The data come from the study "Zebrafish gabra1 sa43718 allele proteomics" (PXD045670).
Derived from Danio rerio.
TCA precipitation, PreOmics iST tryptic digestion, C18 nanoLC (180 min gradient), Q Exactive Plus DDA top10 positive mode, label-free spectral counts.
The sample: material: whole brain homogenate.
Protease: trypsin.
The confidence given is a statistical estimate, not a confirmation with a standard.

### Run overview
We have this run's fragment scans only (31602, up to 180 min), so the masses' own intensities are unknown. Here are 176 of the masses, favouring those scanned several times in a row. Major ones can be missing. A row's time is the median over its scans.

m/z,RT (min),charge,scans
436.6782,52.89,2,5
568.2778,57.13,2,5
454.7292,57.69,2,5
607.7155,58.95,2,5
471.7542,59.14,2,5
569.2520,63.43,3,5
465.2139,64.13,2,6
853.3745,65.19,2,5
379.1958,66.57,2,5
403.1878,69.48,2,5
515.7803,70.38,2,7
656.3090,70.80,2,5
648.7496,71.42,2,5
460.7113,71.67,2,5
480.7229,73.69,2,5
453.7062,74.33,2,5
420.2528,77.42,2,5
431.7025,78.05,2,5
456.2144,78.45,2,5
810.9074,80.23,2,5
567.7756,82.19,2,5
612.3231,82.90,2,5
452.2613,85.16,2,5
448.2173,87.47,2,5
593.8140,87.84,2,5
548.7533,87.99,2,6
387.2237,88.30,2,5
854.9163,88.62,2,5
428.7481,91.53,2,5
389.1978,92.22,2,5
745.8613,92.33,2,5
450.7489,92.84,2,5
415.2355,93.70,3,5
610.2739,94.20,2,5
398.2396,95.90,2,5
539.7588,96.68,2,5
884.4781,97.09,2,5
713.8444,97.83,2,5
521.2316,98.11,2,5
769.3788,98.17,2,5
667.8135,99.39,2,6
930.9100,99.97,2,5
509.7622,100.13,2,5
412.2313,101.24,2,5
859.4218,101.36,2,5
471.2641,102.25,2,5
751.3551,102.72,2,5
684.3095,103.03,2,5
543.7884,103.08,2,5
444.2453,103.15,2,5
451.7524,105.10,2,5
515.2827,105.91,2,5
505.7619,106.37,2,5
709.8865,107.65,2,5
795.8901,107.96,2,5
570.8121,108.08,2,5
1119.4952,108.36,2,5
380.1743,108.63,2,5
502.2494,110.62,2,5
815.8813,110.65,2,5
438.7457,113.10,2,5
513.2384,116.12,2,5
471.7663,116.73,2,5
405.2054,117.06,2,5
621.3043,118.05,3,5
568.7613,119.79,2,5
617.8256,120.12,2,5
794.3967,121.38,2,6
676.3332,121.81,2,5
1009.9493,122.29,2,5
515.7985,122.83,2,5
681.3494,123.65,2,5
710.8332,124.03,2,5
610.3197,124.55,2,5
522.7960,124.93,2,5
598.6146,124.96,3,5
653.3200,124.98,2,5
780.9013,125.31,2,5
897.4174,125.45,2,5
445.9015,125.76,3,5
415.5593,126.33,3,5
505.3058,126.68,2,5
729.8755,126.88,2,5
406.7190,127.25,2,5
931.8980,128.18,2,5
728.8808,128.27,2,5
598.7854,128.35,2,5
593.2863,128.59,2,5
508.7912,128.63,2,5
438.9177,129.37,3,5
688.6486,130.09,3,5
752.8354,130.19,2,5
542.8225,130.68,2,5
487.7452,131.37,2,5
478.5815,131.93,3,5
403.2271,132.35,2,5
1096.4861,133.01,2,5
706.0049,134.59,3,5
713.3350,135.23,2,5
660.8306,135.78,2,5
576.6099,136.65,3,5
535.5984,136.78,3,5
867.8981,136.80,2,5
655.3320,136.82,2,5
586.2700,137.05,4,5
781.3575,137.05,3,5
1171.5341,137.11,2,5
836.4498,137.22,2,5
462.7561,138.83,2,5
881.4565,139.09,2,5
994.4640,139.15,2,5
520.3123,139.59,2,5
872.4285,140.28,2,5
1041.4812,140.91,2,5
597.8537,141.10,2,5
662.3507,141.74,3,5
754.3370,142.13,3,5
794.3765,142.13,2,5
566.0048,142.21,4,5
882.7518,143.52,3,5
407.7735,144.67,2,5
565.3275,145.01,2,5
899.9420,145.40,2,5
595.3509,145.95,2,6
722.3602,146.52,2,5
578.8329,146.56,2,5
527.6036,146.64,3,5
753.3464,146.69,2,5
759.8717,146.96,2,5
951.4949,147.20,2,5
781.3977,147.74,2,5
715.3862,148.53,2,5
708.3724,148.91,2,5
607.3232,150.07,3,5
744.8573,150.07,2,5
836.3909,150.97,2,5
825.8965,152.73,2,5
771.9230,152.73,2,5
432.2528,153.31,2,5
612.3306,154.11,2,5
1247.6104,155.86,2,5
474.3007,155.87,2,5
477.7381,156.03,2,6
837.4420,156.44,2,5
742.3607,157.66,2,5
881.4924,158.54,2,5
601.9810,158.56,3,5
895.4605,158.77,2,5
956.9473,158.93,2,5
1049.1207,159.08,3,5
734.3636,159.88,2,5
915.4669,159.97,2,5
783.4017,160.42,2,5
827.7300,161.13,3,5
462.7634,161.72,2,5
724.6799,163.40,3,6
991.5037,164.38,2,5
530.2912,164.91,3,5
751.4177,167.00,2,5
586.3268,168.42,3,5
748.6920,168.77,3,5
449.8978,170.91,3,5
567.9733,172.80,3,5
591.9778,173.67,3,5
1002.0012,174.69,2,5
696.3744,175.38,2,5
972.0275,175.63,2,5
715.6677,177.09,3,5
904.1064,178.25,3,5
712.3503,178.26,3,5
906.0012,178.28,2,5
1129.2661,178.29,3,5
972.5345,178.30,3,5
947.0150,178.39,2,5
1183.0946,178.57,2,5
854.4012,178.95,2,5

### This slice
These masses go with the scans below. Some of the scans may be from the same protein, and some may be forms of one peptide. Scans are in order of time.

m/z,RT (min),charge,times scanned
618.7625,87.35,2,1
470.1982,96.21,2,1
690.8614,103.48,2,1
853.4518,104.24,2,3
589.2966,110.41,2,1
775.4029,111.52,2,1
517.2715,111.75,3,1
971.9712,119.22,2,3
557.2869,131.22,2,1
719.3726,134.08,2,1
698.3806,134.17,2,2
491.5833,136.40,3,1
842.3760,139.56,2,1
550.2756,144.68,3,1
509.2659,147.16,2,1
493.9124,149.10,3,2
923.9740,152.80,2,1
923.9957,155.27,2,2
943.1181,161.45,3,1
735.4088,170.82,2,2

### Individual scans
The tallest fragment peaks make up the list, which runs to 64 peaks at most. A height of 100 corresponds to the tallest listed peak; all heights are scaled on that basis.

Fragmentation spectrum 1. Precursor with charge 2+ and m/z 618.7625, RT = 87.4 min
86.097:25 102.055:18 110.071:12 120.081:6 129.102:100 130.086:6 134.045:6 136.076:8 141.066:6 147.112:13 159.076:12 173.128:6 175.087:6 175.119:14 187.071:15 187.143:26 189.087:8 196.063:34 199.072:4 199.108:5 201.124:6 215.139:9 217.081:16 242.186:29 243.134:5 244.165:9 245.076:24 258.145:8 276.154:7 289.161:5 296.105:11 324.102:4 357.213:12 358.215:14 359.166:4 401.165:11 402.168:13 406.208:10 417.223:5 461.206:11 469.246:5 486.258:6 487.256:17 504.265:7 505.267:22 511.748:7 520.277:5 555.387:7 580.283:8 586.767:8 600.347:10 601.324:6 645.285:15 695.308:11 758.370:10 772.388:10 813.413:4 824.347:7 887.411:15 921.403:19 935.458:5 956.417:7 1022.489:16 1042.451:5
Peptide call: GEEPEDYQGGR (fairly confident, 90%)
Protein: Protein disulfide-isomerase A6 (pdia6, Q803F3)
Assigned peaks:
y8+	921.403
imm E	102.055
b2+	187.071
y1+	175.119
a2+	159.076
y8++	461.206
y6+	695.308
y5+	580.283
imm Y	136.076
y7+	824.347
y4+	417.223
y3+	289.161

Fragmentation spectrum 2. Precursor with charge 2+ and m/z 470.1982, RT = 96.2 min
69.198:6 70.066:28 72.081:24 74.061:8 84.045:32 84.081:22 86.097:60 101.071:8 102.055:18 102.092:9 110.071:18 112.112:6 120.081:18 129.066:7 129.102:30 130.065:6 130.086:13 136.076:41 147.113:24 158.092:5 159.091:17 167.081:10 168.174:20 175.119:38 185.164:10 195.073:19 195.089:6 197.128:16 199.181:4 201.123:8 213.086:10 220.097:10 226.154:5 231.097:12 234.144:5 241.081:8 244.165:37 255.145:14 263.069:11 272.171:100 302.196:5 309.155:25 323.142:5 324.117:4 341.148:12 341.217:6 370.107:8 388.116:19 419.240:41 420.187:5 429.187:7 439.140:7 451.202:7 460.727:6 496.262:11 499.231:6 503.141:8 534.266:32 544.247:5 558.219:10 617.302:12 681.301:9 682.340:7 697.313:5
Peptide call: EEM[Oxidation]DFPR (confident, 99%)
Protein: Eukaryotic translation initiation factor 3 subunit D (eif3d, Q6TH15)
Assigned peaks:
y2+	272.171
y3+	419.240
y1+	175.119
imm E-H2O	84.045
y4+	534.266
imm P	70.066
b3-H2O+	388.116
imm F	120.081
a1+	102.055
y2-NH3+	255.145
a2+	231.097
y5-CH4SO+	617.302
y5+	681.301
b4-H2O+	503.141
b2-H2O+	241.081
y1-NH3+	158.092

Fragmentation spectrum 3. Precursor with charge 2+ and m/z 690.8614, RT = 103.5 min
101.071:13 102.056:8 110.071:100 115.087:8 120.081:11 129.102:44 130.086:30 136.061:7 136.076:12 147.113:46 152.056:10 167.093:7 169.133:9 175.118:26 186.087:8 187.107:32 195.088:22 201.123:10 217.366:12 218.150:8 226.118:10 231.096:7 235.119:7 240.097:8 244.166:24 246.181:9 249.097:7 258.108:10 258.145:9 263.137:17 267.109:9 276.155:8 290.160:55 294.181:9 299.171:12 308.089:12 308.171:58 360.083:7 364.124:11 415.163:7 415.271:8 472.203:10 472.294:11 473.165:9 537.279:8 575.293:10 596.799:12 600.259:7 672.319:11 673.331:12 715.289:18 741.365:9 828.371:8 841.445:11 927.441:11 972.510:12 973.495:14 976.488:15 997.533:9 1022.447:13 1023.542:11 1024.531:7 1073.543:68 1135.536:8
Peptide call: GLHPGTTDQDLVK (fairly confident, 90%)
Protein: a variant or close relative of RNA-binding motif, single-stranded-interacting protein 1 isoform X1 (rbms1b, A0AC58GIB5)
Assigned peaks:
imm H	110.071
y10+	1073.543
b3+	308.171
b3-H2O+	290.160
y1+	147.113
y1-H2O+	129.102
y1-NH3+	130.086
y9+	976.488
imm Q	101.071
b10+	1022.447
y11-H2O++	596.799
internal-DQDL	472.203
y2+	246.181
b11+	1135.536
y10++	537.279
internal-HP	235.119
internal-PGTTDQ	600.259

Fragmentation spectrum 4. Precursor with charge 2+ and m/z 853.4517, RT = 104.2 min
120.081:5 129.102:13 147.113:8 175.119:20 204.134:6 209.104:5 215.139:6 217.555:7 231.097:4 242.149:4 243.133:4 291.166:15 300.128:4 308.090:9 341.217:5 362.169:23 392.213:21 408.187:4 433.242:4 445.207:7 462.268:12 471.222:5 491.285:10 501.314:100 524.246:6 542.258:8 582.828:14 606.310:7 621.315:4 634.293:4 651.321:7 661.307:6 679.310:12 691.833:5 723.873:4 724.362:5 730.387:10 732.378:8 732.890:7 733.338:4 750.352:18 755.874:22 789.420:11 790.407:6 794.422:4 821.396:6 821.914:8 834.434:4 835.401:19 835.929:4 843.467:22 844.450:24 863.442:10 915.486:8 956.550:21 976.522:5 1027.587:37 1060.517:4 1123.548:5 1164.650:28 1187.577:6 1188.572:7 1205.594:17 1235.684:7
Peptide call: EINNAHAILNDPTKR (confident, 99%)
Protein: DnaJ homolog subfamily C member 5 (dnajc5aa, Q6DGJ0)
Assigned peaks:
y4+	501.314
y9+	1027.587
y10+	1164.650
precursor-H2O++	844.450
y7+	843.467
y8+	956.550
y1+	175.119
b7+	750.352
b11+	1205.594
y10++	582.828
b6+	679.310
b8+	863.442
y6+	730.387
b5+	542.258
y11+	1235.684
a6+	651.321
b11-NH3+	1188.572
b5-H2O+	524.246
a2+	215.139
b6-H2O+	661.307
b11-H2O+	1187.577
internal-AH	209.104
b4+	471.222
b9+	976.522
internal-ILN	341.217
b2+	243.133
internal-NNA	300.128
y13-NH3++	723.873

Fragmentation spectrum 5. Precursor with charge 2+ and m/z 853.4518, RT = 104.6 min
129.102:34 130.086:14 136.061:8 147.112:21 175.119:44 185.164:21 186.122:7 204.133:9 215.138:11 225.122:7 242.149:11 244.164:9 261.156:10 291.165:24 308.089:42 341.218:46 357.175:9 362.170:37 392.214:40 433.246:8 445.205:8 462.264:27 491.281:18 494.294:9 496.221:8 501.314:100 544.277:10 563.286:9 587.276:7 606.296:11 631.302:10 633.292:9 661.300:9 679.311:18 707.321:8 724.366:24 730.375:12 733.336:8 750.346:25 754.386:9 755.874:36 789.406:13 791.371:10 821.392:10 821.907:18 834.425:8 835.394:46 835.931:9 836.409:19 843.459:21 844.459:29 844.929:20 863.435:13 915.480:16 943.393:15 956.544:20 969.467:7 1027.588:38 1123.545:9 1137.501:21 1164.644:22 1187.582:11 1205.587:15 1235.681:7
The same precursor as scan 4 and at about the same time. Shared peaks include that scan's y1+, y4+, y6+, y7+, y8+, y9+, y10+ and y11+.
Peptide call: EINNAHAILNDPTKR (confident, 99%)
Protein: DnaJ homolog subfamily C member 5 (dnajc5aa, Q6DGJ0)
Assigned peaks:
y4+	501.314
internal-ILN	341.218
y1+	175.119
y9+	1027.588
b7+	750.346
y10+	1164.644
y7+	843.459
y8+	956.544
precursor-NH3++	844.929
b6+	679.311
b11+	1205.587
b8+	863.435
y6+	730.375
b11-H2O+	1187.582
a2+	215.138
b6-H2O+	661.300
b3+	357.175
y11+	1235.681
b2-H2O+	225.122

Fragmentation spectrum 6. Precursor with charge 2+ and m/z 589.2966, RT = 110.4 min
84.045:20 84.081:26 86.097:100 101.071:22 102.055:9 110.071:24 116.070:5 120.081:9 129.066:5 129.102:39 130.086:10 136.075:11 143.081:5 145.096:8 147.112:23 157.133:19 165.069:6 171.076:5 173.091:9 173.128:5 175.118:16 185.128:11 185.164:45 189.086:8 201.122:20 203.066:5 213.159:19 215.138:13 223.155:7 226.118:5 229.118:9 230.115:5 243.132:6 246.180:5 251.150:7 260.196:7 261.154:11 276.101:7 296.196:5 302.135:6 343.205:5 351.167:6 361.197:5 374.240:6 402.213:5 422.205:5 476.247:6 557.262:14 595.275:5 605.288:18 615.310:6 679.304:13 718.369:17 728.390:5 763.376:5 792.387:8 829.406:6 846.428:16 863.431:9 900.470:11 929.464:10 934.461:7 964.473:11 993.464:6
Peptide call: IAM[Oxidation]GLNKDGDK (tentative, 50%)
Protein: Amyloid-beta A4 precursor protein-binding family A member 1 isoform X1 (apba1a, A0AC58JM18), if the peptide is right
Assigned peaks:
imm L/I	86.097
y1-H2O+	129.102
imm K-NH3	84.081
y1+	147.112
a2+	157.133
y8+	846.428
b2+	185.128
y9-CH4SO+	929.464
y1-NH3+	130.086
internal-AM[Oxidation]G	276.101
y9+	993.464
y8-NH3+	829.406
y3-NH3+	302.135

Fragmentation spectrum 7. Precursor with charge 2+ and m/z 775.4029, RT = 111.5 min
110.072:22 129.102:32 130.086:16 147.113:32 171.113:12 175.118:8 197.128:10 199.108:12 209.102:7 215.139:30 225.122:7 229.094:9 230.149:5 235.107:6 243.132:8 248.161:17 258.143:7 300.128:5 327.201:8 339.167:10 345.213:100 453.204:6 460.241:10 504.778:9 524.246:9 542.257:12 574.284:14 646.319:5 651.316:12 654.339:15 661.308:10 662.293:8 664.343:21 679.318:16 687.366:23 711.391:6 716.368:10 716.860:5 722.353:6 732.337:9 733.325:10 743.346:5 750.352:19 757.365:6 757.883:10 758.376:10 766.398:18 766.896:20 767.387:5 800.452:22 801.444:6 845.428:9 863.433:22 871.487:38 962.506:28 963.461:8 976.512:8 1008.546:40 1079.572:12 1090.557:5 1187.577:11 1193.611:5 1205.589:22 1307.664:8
Compared with scan 4, the neutral mass is about 156.10 Da lighter. Recurring here: scan 4's b2+, b5+, b6+, b7+, b8+, b9+ and b11+. Moved by the same mass: that scan's y4+ to 345.213 (y3+ here), y6+ to 574.284 (y5+ here), y7+ to 687.366 (y6+ here), y8+ to 800.452 (y7+ here), y9+ to 871.487 (y8+ here).
Peptide call: EINNAHAILNDPTK (confident, 99%)
Protein: DnaJ homolog subfamily C member 5 (dnajc5aa, Q6DGJ0)
Assigned peaks:
y3+	345.213
y9+	1008.546
y8+	871.487
y1+	147.113
y1-H2O+	129.102
a2+	215.139
y6+	687.366
b11+	1205.589
imm H	110.072
y7+	800.452
b8+	863.433
precursor-NH3++	766.896
b7+	750.352
precursor-H2O++	766.398
y2+	248.161
y1-NH3+	130.086
b6+	679.318
y12++	654.339
y5+	574.284
b5+	542.257
internal-PT-CO	171.113
y10+	1079.572
internal-PT	199.108
a6+	651.316
b11-H2O+	1187.577
b7-NH3+	733.325
b6-H2O+	661.308
y4+	460.241
b3-H2O+	339.167
y9++	504.778
b7-H2O+	732.337
b5-H2O+	524.246
internal-NN	229.094
b8-H2O+	845.428
y12+	1307.664
b2+	243.132
b6-NH3+	662.293
y3-H2O+	327.201
b9+	976.512
internal-AH	209.102
b2-H2O+	225.122
a7+	722.353
b4-H2O+	453.204
y2-H2O+	230.149
b10+	1090.557
internal-NNA	300.128
y11+	1193.611

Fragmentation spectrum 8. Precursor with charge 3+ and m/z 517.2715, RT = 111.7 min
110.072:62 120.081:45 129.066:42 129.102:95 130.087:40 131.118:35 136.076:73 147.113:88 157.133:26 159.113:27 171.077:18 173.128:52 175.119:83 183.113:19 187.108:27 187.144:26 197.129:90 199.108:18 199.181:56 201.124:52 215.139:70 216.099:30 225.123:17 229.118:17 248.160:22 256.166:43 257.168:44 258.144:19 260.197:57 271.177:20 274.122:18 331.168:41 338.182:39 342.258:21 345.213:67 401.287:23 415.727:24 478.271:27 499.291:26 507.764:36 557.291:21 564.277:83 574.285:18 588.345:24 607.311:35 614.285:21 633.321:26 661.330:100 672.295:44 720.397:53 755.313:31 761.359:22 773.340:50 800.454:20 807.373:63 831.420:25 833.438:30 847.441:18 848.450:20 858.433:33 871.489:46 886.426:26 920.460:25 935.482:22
The same neutral mass as scan 7, at another charge and at about the same time. Shared peaks include that scan's y1+, y2+, y3+, y5+, y7+ and y8+.
Peptide call: EINNAHAILNDPTK (fairly confident, 90%)
Protein: DnaJ homolog subfamily C member 5 (dnajc5aa, Q6DGJ0)
Assigned peaks:
y1-H2O+	129.102
y1+	147.113
a2+	215.139
y3+	345.213
imm H	110.072
y8+	871.489
y1-NH3+	130.087
y2+	248.160
y7+	800.454
y5+	574.285
b2-H2O+	225.123

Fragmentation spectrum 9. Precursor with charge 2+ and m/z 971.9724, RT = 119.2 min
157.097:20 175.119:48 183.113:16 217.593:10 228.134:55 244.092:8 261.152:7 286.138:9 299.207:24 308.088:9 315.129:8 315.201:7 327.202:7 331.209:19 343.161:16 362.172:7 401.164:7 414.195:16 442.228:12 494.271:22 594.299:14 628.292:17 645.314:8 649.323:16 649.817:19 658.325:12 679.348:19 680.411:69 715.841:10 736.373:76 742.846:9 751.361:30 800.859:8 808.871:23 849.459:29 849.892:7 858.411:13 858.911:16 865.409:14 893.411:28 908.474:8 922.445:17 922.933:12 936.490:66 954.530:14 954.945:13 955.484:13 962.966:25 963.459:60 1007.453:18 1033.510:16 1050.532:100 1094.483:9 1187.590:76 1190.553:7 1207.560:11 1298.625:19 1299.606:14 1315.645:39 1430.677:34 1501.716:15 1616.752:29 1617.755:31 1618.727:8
Peptide call: VGAVDADQHNSLGGQYGVR (confident, 99%)
Protein: Protein disulfide-isomerase A6 (pdia6, Q803F3)
Assigned peaks:
y10+	1050.532
y11+	1187.590
y7+	736.373
y9+	936.490
precursor-NH3++	963.459
b3+	228.134
y1+	175.119
y12+	1315.645
y13+	1430.677
y15+ isotope	1617.755
y14++	751.361
y8+	849.459
y15+	1616.752
b9+	893.411
precursor-H2O++	962.966
a4+	299.207
y15++	808.871
y4+	494.271
b2+	157.097
y3+	331.209
y6+	679.348
y12-NH3++	649.817
y12-NH3+	1298.625
b10+	1007.453
b7+	628.292
y18++	922.445
internal-GAVD	343.161
y16++ isotope	858.911
y12-H2O++	649.323
y10-NH3+	1033.510
y14+	1501.716
y11++	594.299
y16++	858.411
b5+	442.228
y12++	658.325
b12+	1207.560
y13++	715.841
internal-AVD	286.138
b11+	1094.483
y14-NH3++	742.846
internal-DQ	244.092
internal-ADQ	315.129
internal-VDAD	401.164
b12-NH3+	1190.553
b4+	327.202
y16-NH3++	849.892

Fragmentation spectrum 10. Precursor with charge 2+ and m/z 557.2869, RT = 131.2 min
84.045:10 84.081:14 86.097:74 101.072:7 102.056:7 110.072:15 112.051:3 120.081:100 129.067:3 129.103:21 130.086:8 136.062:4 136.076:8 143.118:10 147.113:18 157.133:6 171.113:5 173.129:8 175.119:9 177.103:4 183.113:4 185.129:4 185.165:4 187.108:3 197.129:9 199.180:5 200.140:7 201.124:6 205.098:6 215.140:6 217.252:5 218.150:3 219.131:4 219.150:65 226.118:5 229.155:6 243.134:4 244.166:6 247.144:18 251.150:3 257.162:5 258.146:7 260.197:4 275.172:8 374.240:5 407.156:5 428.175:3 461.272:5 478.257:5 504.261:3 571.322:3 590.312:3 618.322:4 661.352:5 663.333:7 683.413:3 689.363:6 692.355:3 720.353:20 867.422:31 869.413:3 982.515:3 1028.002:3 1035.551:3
Peptide call: FVFGSDSVQK (fairly confident, 90%)
Protein: E3 SUMO-protein ligase RanBP2 isoform X1 (ranbp2, A0AC58GFB4)
Assigned peaks:
imm F	120.081
a2+	219.150
y8+	867.422
y1-H2O+	129.103
y7+	720.353
b2+	247.144
y1+	147.113
imm K-NH3	84.081
imm Q-NH3	84.045
y1-NH3+	130.086
y2+	275.172
y6+	663.333
imm Q	101.072
y2-NH3+	258.146
internal-FG	205.098
y2-H2O+	257.162
y4+	461.272
internal-FGSD	407.156
y3+	374.240
internal-FG-CO	177.103
internal-SV	187.108

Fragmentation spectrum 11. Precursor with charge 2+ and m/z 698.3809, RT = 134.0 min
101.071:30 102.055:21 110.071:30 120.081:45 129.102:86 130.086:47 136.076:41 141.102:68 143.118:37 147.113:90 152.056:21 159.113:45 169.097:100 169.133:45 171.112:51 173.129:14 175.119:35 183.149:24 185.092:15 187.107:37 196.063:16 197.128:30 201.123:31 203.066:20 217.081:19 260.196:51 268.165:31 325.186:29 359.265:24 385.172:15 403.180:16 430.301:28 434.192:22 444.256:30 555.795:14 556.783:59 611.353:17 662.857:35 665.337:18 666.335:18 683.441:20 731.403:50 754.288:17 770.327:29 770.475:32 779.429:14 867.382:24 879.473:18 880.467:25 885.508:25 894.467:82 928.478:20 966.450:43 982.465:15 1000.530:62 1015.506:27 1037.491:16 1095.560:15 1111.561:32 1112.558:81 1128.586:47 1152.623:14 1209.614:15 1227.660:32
Peptide call: GLLPSTTDHDLVK (confident, 99%)
Protein: RNA-binding motif, single-stranded-interacting protein 1 isoform X1 (rbms1b, A0AC58GIB5)
Assigned peaks:
y1+	147.113
y1-H2O+	129.102
y10+	1112.558
y10++	556.783
b2+	171.112
y1-NH3+	130.086
a2+	143.118
imm H	110.071
y9+	1015.506
y3+	359.265
y8+	928.478
y5+	611.353
b10+	1037.491

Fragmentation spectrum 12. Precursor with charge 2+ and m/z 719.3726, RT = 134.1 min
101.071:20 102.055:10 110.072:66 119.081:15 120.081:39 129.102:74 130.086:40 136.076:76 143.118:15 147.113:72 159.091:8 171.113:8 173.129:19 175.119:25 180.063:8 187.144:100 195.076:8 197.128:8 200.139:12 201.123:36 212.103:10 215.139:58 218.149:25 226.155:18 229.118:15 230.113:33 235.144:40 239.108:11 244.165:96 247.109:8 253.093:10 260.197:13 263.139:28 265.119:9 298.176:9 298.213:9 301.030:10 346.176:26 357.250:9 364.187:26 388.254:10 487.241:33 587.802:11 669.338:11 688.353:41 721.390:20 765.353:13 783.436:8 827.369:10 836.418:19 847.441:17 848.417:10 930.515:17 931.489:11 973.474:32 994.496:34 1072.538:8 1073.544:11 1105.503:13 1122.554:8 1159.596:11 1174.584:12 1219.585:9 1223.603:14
Peptide call: TLTQFNM[Oxidation]QTLPK (confident, 99%)
Protein: Eukaryotic translation initiation factor 3 subunit D (eif3d, Q6TH15)
Assigned peaks:
a2+	187.144
y2+	244.165
y1-H2O+	129.102
y1+	147.113
b2+	215.139
y1-NH3+	130.086
imm F	120.081
y8+	994.496
imm Q	101.071
y2-H2O+	226.155
y7+	847.441
y10+	1223.603
b3-H2O+	298.176
y3+	357.250
y9+	1122.554
b2-H2O+	197.128
y7-CH4SO+	783.436

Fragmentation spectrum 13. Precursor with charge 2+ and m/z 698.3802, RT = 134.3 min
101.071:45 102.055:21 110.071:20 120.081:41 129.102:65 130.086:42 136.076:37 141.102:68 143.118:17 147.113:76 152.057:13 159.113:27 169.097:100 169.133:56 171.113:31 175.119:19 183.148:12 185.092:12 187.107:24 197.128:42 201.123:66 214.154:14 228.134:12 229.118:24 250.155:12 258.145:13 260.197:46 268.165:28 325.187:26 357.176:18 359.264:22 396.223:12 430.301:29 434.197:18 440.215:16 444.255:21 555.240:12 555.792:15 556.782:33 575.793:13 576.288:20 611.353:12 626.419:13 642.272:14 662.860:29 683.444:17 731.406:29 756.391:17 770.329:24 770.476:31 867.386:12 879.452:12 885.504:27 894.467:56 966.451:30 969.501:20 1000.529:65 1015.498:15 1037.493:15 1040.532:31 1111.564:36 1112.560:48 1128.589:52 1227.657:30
The same precursor as scan 11 and at about the same time. Recurring here: scan 11's b2+, b10+, y1+, y3+, y5+, y9+, y10+ and y10++.
Peptide call: GLLPSTTDHDLVK (confident, 99%)
Protein: RNA-binding motif, single-stranded-interacting protein 1 isoform X1 (rbms1b, A0AC58GIB5)
Assigned peaks:
y1+	147.113
y1-H2O+	129.102
y10+	1112.560
y1-NH3+	130.086
y10++	556.782
b2+	171.113
y3+	359.264
imm H	110.071
a2+	143.118
b10+	1037.493
y9+	1015.498
b11++	575.793
y5+	611.353

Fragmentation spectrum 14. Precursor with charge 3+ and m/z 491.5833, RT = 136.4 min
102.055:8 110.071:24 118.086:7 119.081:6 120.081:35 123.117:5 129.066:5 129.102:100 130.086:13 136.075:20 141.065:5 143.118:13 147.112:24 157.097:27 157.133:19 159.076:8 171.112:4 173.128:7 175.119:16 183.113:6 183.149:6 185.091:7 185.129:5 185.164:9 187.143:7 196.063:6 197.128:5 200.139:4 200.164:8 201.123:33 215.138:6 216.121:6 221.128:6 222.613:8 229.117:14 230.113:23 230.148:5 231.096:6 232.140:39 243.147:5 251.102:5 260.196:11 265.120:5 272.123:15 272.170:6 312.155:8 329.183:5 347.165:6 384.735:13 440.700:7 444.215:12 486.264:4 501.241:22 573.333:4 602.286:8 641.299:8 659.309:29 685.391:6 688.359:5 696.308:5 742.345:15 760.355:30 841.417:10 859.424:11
Peptide call: GVDITQVTGTGPDGR (confident, 99%)
Protein: Acetyltransferase component of pyruvate dehydrogenase complex (dlat, Q804C3)
Assigned peaks:
a2+	129.102
y2+	232.140
internal-VT	201.123
y8+	760.355
y7+	659.309
b2+	157.097
internal-TQ	230.113
y5+	501.241
y1+	175.119
y8-H2O+	742.345
b3+	272.123
internal-DI	229.117
y4+	444.215
y9+	859.424
y9-H2O+	841.417
y7-H2O+	641.299
internal-TG	159.076
y6+	602.286
y4++	222.613
internal-IT-CO	187.143
internal-VT-CO	173.128
internal-VT-H2O	183.113
y3+	347.165
internal-IT	215.138
internal-IT-H2O	197.128
internal-TG-H2O	141.065
internal-TQV	329.183

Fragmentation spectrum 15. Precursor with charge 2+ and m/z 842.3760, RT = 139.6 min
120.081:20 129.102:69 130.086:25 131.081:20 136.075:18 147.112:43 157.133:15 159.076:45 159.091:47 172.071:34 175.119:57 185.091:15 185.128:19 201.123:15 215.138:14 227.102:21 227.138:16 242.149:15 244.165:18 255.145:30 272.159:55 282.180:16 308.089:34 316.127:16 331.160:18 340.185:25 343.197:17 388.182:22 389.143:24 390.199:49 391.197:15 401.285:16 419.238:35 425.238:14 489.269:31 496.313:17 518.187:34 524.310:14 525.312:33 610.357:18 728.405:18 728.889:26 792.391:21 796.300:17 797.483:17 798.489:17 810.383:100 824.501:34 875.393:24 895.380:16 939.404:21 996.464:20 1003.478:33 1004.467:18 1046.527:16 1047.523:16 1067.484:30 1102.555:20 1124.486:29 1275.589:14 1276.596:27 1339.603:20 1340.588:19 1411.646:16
Peptide call: SDWEVKEEM[Oxidation]DFPR (doubtful, 30%)
Protein: Eukaryotic translation initiation factor 3 subunit D (eif3d, Q6TH15), if the peptide is right
Assigned peaks:
y1+	175.119
imm W	159.091
y3+	419.238
b4+	518.187
y8-CH4SO+	1003.478
y8+	1067.484
y2-NH3+	255.145
b3+	389.143
y7-CH4SO+	875.393
y9-CH4SO+	1102.555
imm F	120.081

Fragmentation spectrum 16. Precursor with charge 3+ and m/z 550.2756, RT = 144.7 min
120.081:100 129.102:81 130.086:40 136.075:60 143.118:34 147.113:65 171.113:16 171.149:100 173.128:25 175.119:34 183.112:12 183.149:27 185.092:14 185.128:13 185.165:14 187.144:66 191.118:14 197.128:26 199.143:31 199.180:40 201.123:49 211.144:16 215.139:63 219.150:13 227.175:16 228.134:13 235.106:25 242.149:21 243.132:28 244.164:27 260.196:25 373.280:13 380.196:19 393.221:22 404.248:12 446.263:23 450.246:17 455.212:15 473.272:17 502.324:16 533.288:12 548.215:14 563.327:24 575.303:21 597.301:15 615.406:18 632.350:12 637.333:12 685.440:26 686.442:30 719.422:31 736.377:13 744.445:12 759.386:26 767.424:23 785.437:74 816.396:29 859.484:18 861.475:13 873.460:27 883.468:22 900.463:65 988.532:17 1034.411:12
Peptide call: LERM[Oxidation]DEDELELLK (confident, 99%)
Protein: Thioredoxin domain-containing protein 9 (txndc9, Q7ZVX9)
Assigned peaks:
y1-H2O+	129.102
y3++	187.144
y1+	147.113
a2+	215.139
y1-NH3+	130.086
b2+	243.132
y2+	260.196
y7+	859.484
y5+	615.406
y8+	988.532
y4+	502.324
b5-CH4SO+	597.301
b3-H2O++	191.118
internal-ERM[Oxidation]D	548.215
y3+	373.280
y6+	744.445
b8+	1034.411

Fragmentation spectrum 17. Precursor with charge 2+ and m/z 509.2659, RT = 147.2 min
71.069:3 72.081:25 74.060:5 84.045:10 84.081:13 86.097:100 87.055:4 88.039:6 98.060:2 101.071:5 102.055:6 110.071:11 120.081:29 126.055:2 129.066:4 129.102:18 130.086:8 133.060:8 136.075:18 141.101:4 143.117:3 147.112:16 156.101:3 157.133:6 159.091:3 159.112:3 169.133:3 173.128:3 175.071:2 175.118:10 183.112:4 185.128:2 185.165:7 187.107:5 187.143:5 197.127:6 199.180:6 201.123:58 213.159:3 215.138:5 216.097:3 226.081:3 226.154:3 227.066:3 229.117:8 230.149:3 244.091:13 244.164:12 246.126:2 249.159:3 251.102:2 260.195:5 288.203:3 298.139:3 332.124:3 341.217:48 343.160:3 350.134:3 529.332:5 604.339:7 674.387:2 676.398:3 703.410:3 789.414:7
Peptide call: DIDSFVPPK (confident, 98%)
Protein: Acetyltransferase component of pyruvate dehydrogenase complex (dlat, Q804C3)
Assigned peaks:
imm L/I	86.097
a2+	201.123
y3+	341.217
imm F	120.081
imm V	72.081
y1-H2O+	129.102
y1+	147.112
imm K-NH3	84.081
y2+	244.164
b2+	229.117
y1-NH3+	130.086
y7+	789.414
a1+	88.039
internal-VP	197.127
internal-VP-CO	169.133
internal-DSF	350.134
internal-DSF-H2O	332.124
y2-H2O+	226.154
y6+	674.387

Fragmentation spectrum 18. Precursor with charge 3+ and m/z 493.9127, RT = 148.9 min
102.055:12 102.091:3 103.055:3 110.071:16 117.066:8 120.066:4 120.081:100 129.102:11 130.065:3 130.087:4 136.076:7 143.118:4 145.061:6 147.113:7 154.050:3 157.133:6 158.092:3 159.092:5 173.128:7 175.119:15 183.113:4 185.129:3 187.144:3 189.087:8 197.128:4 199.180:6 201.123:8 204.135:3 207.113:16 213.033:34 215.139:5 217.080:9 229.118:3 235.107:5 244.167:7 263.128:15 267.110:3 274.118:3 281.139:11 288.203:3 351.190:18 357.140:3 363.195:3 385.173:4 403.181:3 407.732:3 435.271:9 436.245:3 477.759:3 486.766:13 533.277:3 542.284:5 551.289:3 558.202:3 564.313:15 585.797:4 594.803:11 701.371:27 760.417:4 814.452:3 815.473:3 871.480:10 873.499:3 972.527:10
Peptide call: GSFSETGIHEFLR (confident, 99%)
Protein: Protein disulfide-isomerase A6 (pdia6, Q803F3)
Assigned peaks:
imm F	120.081
y5+	701.371
y5++	351.190
imm H	110.071
internal-SF-CO	207.113
y1+	175.119
y4+	564.313
y8++	486.766
imm E	102.055
y10++	594.803
y7+	871.480
y8+	972.527
y3+	435.271
internal-SE	217.080
internal-SE-CO	189.087
a2+	117.066
b2+	145.061
internal-SF	235.107
y9-H2O++	542.284
y10-H2O++	585.797
y1-NH3+	158.092
internal-HE	267.110
y6+	814.452
y7++	436.245
y6++	407.732
y9++	551.289
b3-H2O+	274.118
y2+	288.203
y8-H2O++	477.759

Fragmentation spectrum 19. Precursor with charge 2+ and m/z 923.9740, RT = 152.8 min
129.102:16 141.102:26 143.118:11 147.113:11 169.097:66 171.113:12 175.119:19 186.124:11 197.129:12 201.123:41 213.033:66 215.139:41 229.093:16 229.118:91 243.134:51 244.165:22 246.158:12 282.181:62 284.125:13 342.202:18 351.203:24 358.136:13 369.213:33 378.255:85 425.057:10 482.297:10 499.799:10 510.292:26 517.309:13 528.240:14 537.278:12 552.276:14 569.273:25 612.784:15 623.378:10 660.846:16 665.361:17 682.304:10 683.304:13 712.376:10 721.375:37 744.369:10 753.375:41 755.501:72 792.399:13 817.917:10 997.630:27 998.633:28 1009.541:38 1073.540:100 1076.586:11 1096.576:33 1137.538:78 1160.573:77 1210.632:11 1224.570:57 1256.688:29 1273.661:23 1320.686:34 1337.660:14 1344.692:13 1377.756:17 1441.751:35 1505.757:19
Peptide call: VELPALSPTM[Oxidation]QM[Oxidation]GTIAR (confident, 99%)
Protein: Acetyltransferase component of pyruvate dehydrogenase complex (dlat, Q804C3)
Assigned peaks:
y10-CH4SO+	1073.540
b2+	229.118
y10+	1137.538
y11-CH4SO+	1160.573
internal-LPA	282.181
y11+	1224.570
y14++	753.375
a2+	201.123
y14-CH4SO++	721.375
y14-CH4SO+	1441.751
internal-PALS	369.213
b5+	510.292
y10++	569.273
y12-CH4SO+	1273.661
y1+	175.119
y14+	1505.757
b3+	342.202
y11++	612.784
y12+	1337.660
y7+	792.399
y5+	517.309
y13-CH4SO+	1344.692
y10-CH4SO++	537.278
y2+	246.158
b6+	623.378
a5+	482.297
y14-H2O++	744.369

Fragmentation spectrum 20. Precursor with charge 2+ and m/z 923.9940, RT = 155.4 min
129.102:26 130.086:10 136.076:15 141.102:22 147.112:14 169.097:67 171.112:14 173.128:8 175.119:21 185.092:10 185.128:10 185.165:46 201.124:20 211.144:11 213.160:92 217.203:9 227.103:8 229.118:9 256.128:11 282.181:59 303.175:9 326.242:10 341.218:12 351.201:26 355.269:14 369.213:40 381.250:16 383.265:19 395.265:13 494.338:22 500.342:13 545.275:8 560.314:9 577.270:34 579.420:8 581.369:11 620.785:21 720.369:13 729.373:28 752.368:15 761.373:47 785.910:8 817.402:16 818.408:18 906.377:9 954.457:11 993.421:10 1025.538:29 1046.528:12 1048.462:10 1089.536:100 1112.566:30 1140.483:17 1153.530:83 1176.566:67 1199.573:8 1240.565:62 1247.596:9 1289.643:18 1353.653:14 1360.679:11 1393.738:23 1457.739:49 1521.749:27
Peptide call: VLLPALSPTM[Oxidation]TM[Oxidation]GTVQR (confident, 99%)
Protein: Acetyltransferase component of pyruvate dehydrogenase complex (dlat, Q804C3)
Assigned peaks:
y10-CH4SO+	1089.536
b2+	213.160
y10+	1153.530
y11-CH4SO+	1176.566
y11+	1240.565
internal-LPA	282.181
y14-CH4SO+	1457.739
y14++	761.373
a2+	185.165
internal-PALS	369.213
y10++	577.270
y14-CH4SO++	729.373
y14+	1521.749
b5+	494.338
y11++	620.785
y1+	175.119
y12-CH4SO+	1289.643
y14-H2O++	752.368
y12+	1353.653
internal-LLPA	395.265
y13-CH4SO+	1360.679
b3+	326.242
y2+	303.175
y5+	560.314
y10-CH4SO++	545.275

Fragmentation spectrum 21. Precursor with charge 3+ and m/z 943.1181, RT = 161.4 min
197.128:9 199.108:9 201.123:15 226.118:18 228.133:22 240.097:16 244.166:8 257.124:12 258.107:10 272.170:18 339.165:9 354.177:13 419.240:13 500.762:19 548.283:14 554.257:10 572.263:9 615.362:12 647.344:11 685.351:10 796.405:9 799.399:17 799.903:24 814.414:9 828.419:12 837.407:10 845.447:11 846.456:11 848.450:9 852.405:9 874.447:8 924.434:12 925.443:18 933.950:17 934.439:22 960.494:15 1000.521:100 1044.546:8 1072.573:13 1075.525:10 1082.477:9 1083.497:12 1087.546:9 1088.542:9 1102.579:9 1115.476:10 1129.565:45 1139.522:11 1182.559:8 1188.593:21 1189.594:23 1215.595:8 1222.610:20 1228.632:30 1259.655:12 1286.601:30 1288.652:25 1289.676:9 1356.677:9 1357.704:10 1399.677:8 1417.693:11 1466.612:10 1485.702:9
Peptide call: EVSQQLEEDGVEQQVEPQQVEFPR (fairly confident, 90%)
Protein: E3 SUMO-protein ligase RanBP2 isoform X1 (ranbp2, A0AC58GFB4)
Assigned peaks:
y8+	1000.521
y9+	1129.565
y10+	1228.632
y16-NH3++	934.439
y8++	500.762
y2+	272.170
y16-H2O++	933.950
a2+	201.123
y4+	548.283
internal-PQQ	354.177
y3+	419.240
y5+	647.344
b5-H2O+	554.257
b6+	685.351
b10+	1115.476
b5+	572.263
y11+	1356.677

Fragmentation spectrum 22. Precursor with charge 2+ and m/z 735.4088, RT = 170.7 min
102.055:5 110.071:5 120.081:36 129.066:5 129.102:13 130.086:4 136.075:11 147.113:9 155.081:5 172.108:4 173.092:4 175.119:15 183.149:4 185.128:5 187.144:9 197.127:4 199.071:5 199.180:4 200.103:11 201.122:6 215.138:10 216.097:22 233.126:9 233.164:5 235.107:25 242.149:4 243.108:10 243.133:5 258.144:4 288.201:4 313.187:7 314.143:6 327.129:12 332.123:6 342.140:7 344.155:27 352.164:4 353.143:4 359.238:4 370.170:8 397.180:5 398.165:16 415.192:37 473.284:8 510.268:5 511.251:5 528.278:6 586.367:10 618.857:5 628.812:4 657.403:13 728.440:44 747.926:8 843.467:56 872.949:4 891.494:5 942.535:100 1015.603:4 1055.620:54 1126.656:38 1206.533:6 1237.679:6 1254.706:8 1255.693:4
Peptide call: TNQAIVDAALNALR (confident, 99%)
Protein: Protein disulfide-isomerase A6 (pdia6, Q803F3)
Assigned peaks:
y9+	942.535
y8+	843.467
y10+	1055.620
y7+	728.440
y11+	1126.656
b4+	415.192
b3+	344.155
b2+	216.097
b4-NH3+	398.165
y1+	175.119
y6+	657.403
b3-NH3+	327.129
internal-QA	200.103
y5+	586.367
internal-NQ	243.108
y12+	1254.706
y4+	473.284
internal-QAI	313.187
y12-NH3+	1237.679
internal-NQA	314.143
b5+	528.278
b5-NH3+	511.251
y12-H2O++	618.857
b5-H2O+	510.268
b4-H2O+	397.180
internal-AI	185.128
b2-NH3+	199.071
y2+	288.201
y3+	359.238
internal-QA-CO	172.108

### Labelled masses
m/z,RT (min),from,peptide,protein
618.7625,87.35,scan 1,GEEPEDYQGGR,pdia6
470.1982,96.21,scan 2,EEM[Oxidation]DFPR,eif3d
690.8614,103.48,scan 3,GLHPGTTDQDLVK,a variant or close relative of rbms1b
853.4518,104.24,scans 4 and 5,EINNAHAILNDPTKR,dnajc5aa
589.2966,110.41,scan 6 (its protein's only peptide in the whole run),IAM[Oxidation]GLNKDGDK (uncertain),"apba1a, if the peptide is right (rests on one peptide)"
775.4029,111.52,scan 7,EINNAHAILNDPTK,dnajc5aa
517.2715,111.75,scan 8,EINNAHAILNDPTK,dnajc5aa
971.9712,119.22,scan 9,VGAVDADQHNSLGGQYGVR,pdia6
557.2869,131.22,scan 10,FVFGSDSVQK,ranbp2
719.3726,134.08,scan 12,TLTQFNM[Oxidation]QTLPK,eif3d
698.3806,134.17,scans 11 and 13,GLLPSTTDHDLVK,rbms1b
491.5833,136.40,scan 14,GVDITQVTGTGPDGR,dlat
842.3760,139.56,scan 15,SDWEVKEEM[Oxidation]DFPR (only a guess),"eif3d, if the peptide is right"
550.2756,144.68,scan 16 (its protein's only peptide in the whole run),LERM[Oxidation]DEDELELLK,txndc9 (rests on one peptide)
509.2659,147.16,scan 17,DIDSFVPPK,dlat
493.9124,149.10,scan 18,GSFSETGIHEFLR,pdia6
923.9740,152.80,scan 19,VELPALSPTM[Oxidation]QM[Oxidation]GTIAR,dlat
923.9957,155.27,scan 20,VLLPALSPTM[Oxidation]TM[Oxidation]GTVQR,dlat
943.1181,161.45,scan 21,EVSQQLEEDGVEQQVEPQQVEFPR,ranbp2
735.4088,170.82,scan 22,TNQAIVDAALNALR,pdia6

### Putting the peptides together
- Scans 1, 9, 18 and 22: 4 peptides of Protein disulfide-isomerase A6 (pdia6, Q803F3). These scans cover residues 78-96, 119-132, 246-256 and 374-386 of its 440 residues.
- Scans 2 and 12: 2 peptides of Eukaryotic translation initiation factor 3 subunit D (eif3d, Q6TH15). These scans cover residues 113-124 and 175-181 of its 552 residues. Scan 15 may belong here too.
- Scans 3, 11 and 13: 2 peptides of RNA-binding motif, single-stranded-interacting protein 1 isoform X1 (rbms1b, A0AC58GIB5) or of its close relatives.
- Scans 4, 5, 7 and 8: 2 peptides of DnaJ homolog subfamily C member 5 (dnajc5aa, Q6DGJ0). These scans cover residues 60-74 of its 202 residues.
- Scans 10 and 21: 2 peptides of E3 SUMO-protein ligase RanBP2 isoform X1 (ranbp2, A0AC58GFB4). These scans cover residues 493-516 and 2039-2048 of its 2746 residues.
- Scans 14, 17, 19 and 20: 4 peptides of Acetyltransferase component of pyruvate dehydrogenase complex (dlat, Q804C3). These scans cover residues 95-111, 221-237, 367-381 and 386-394 of its 652 residues.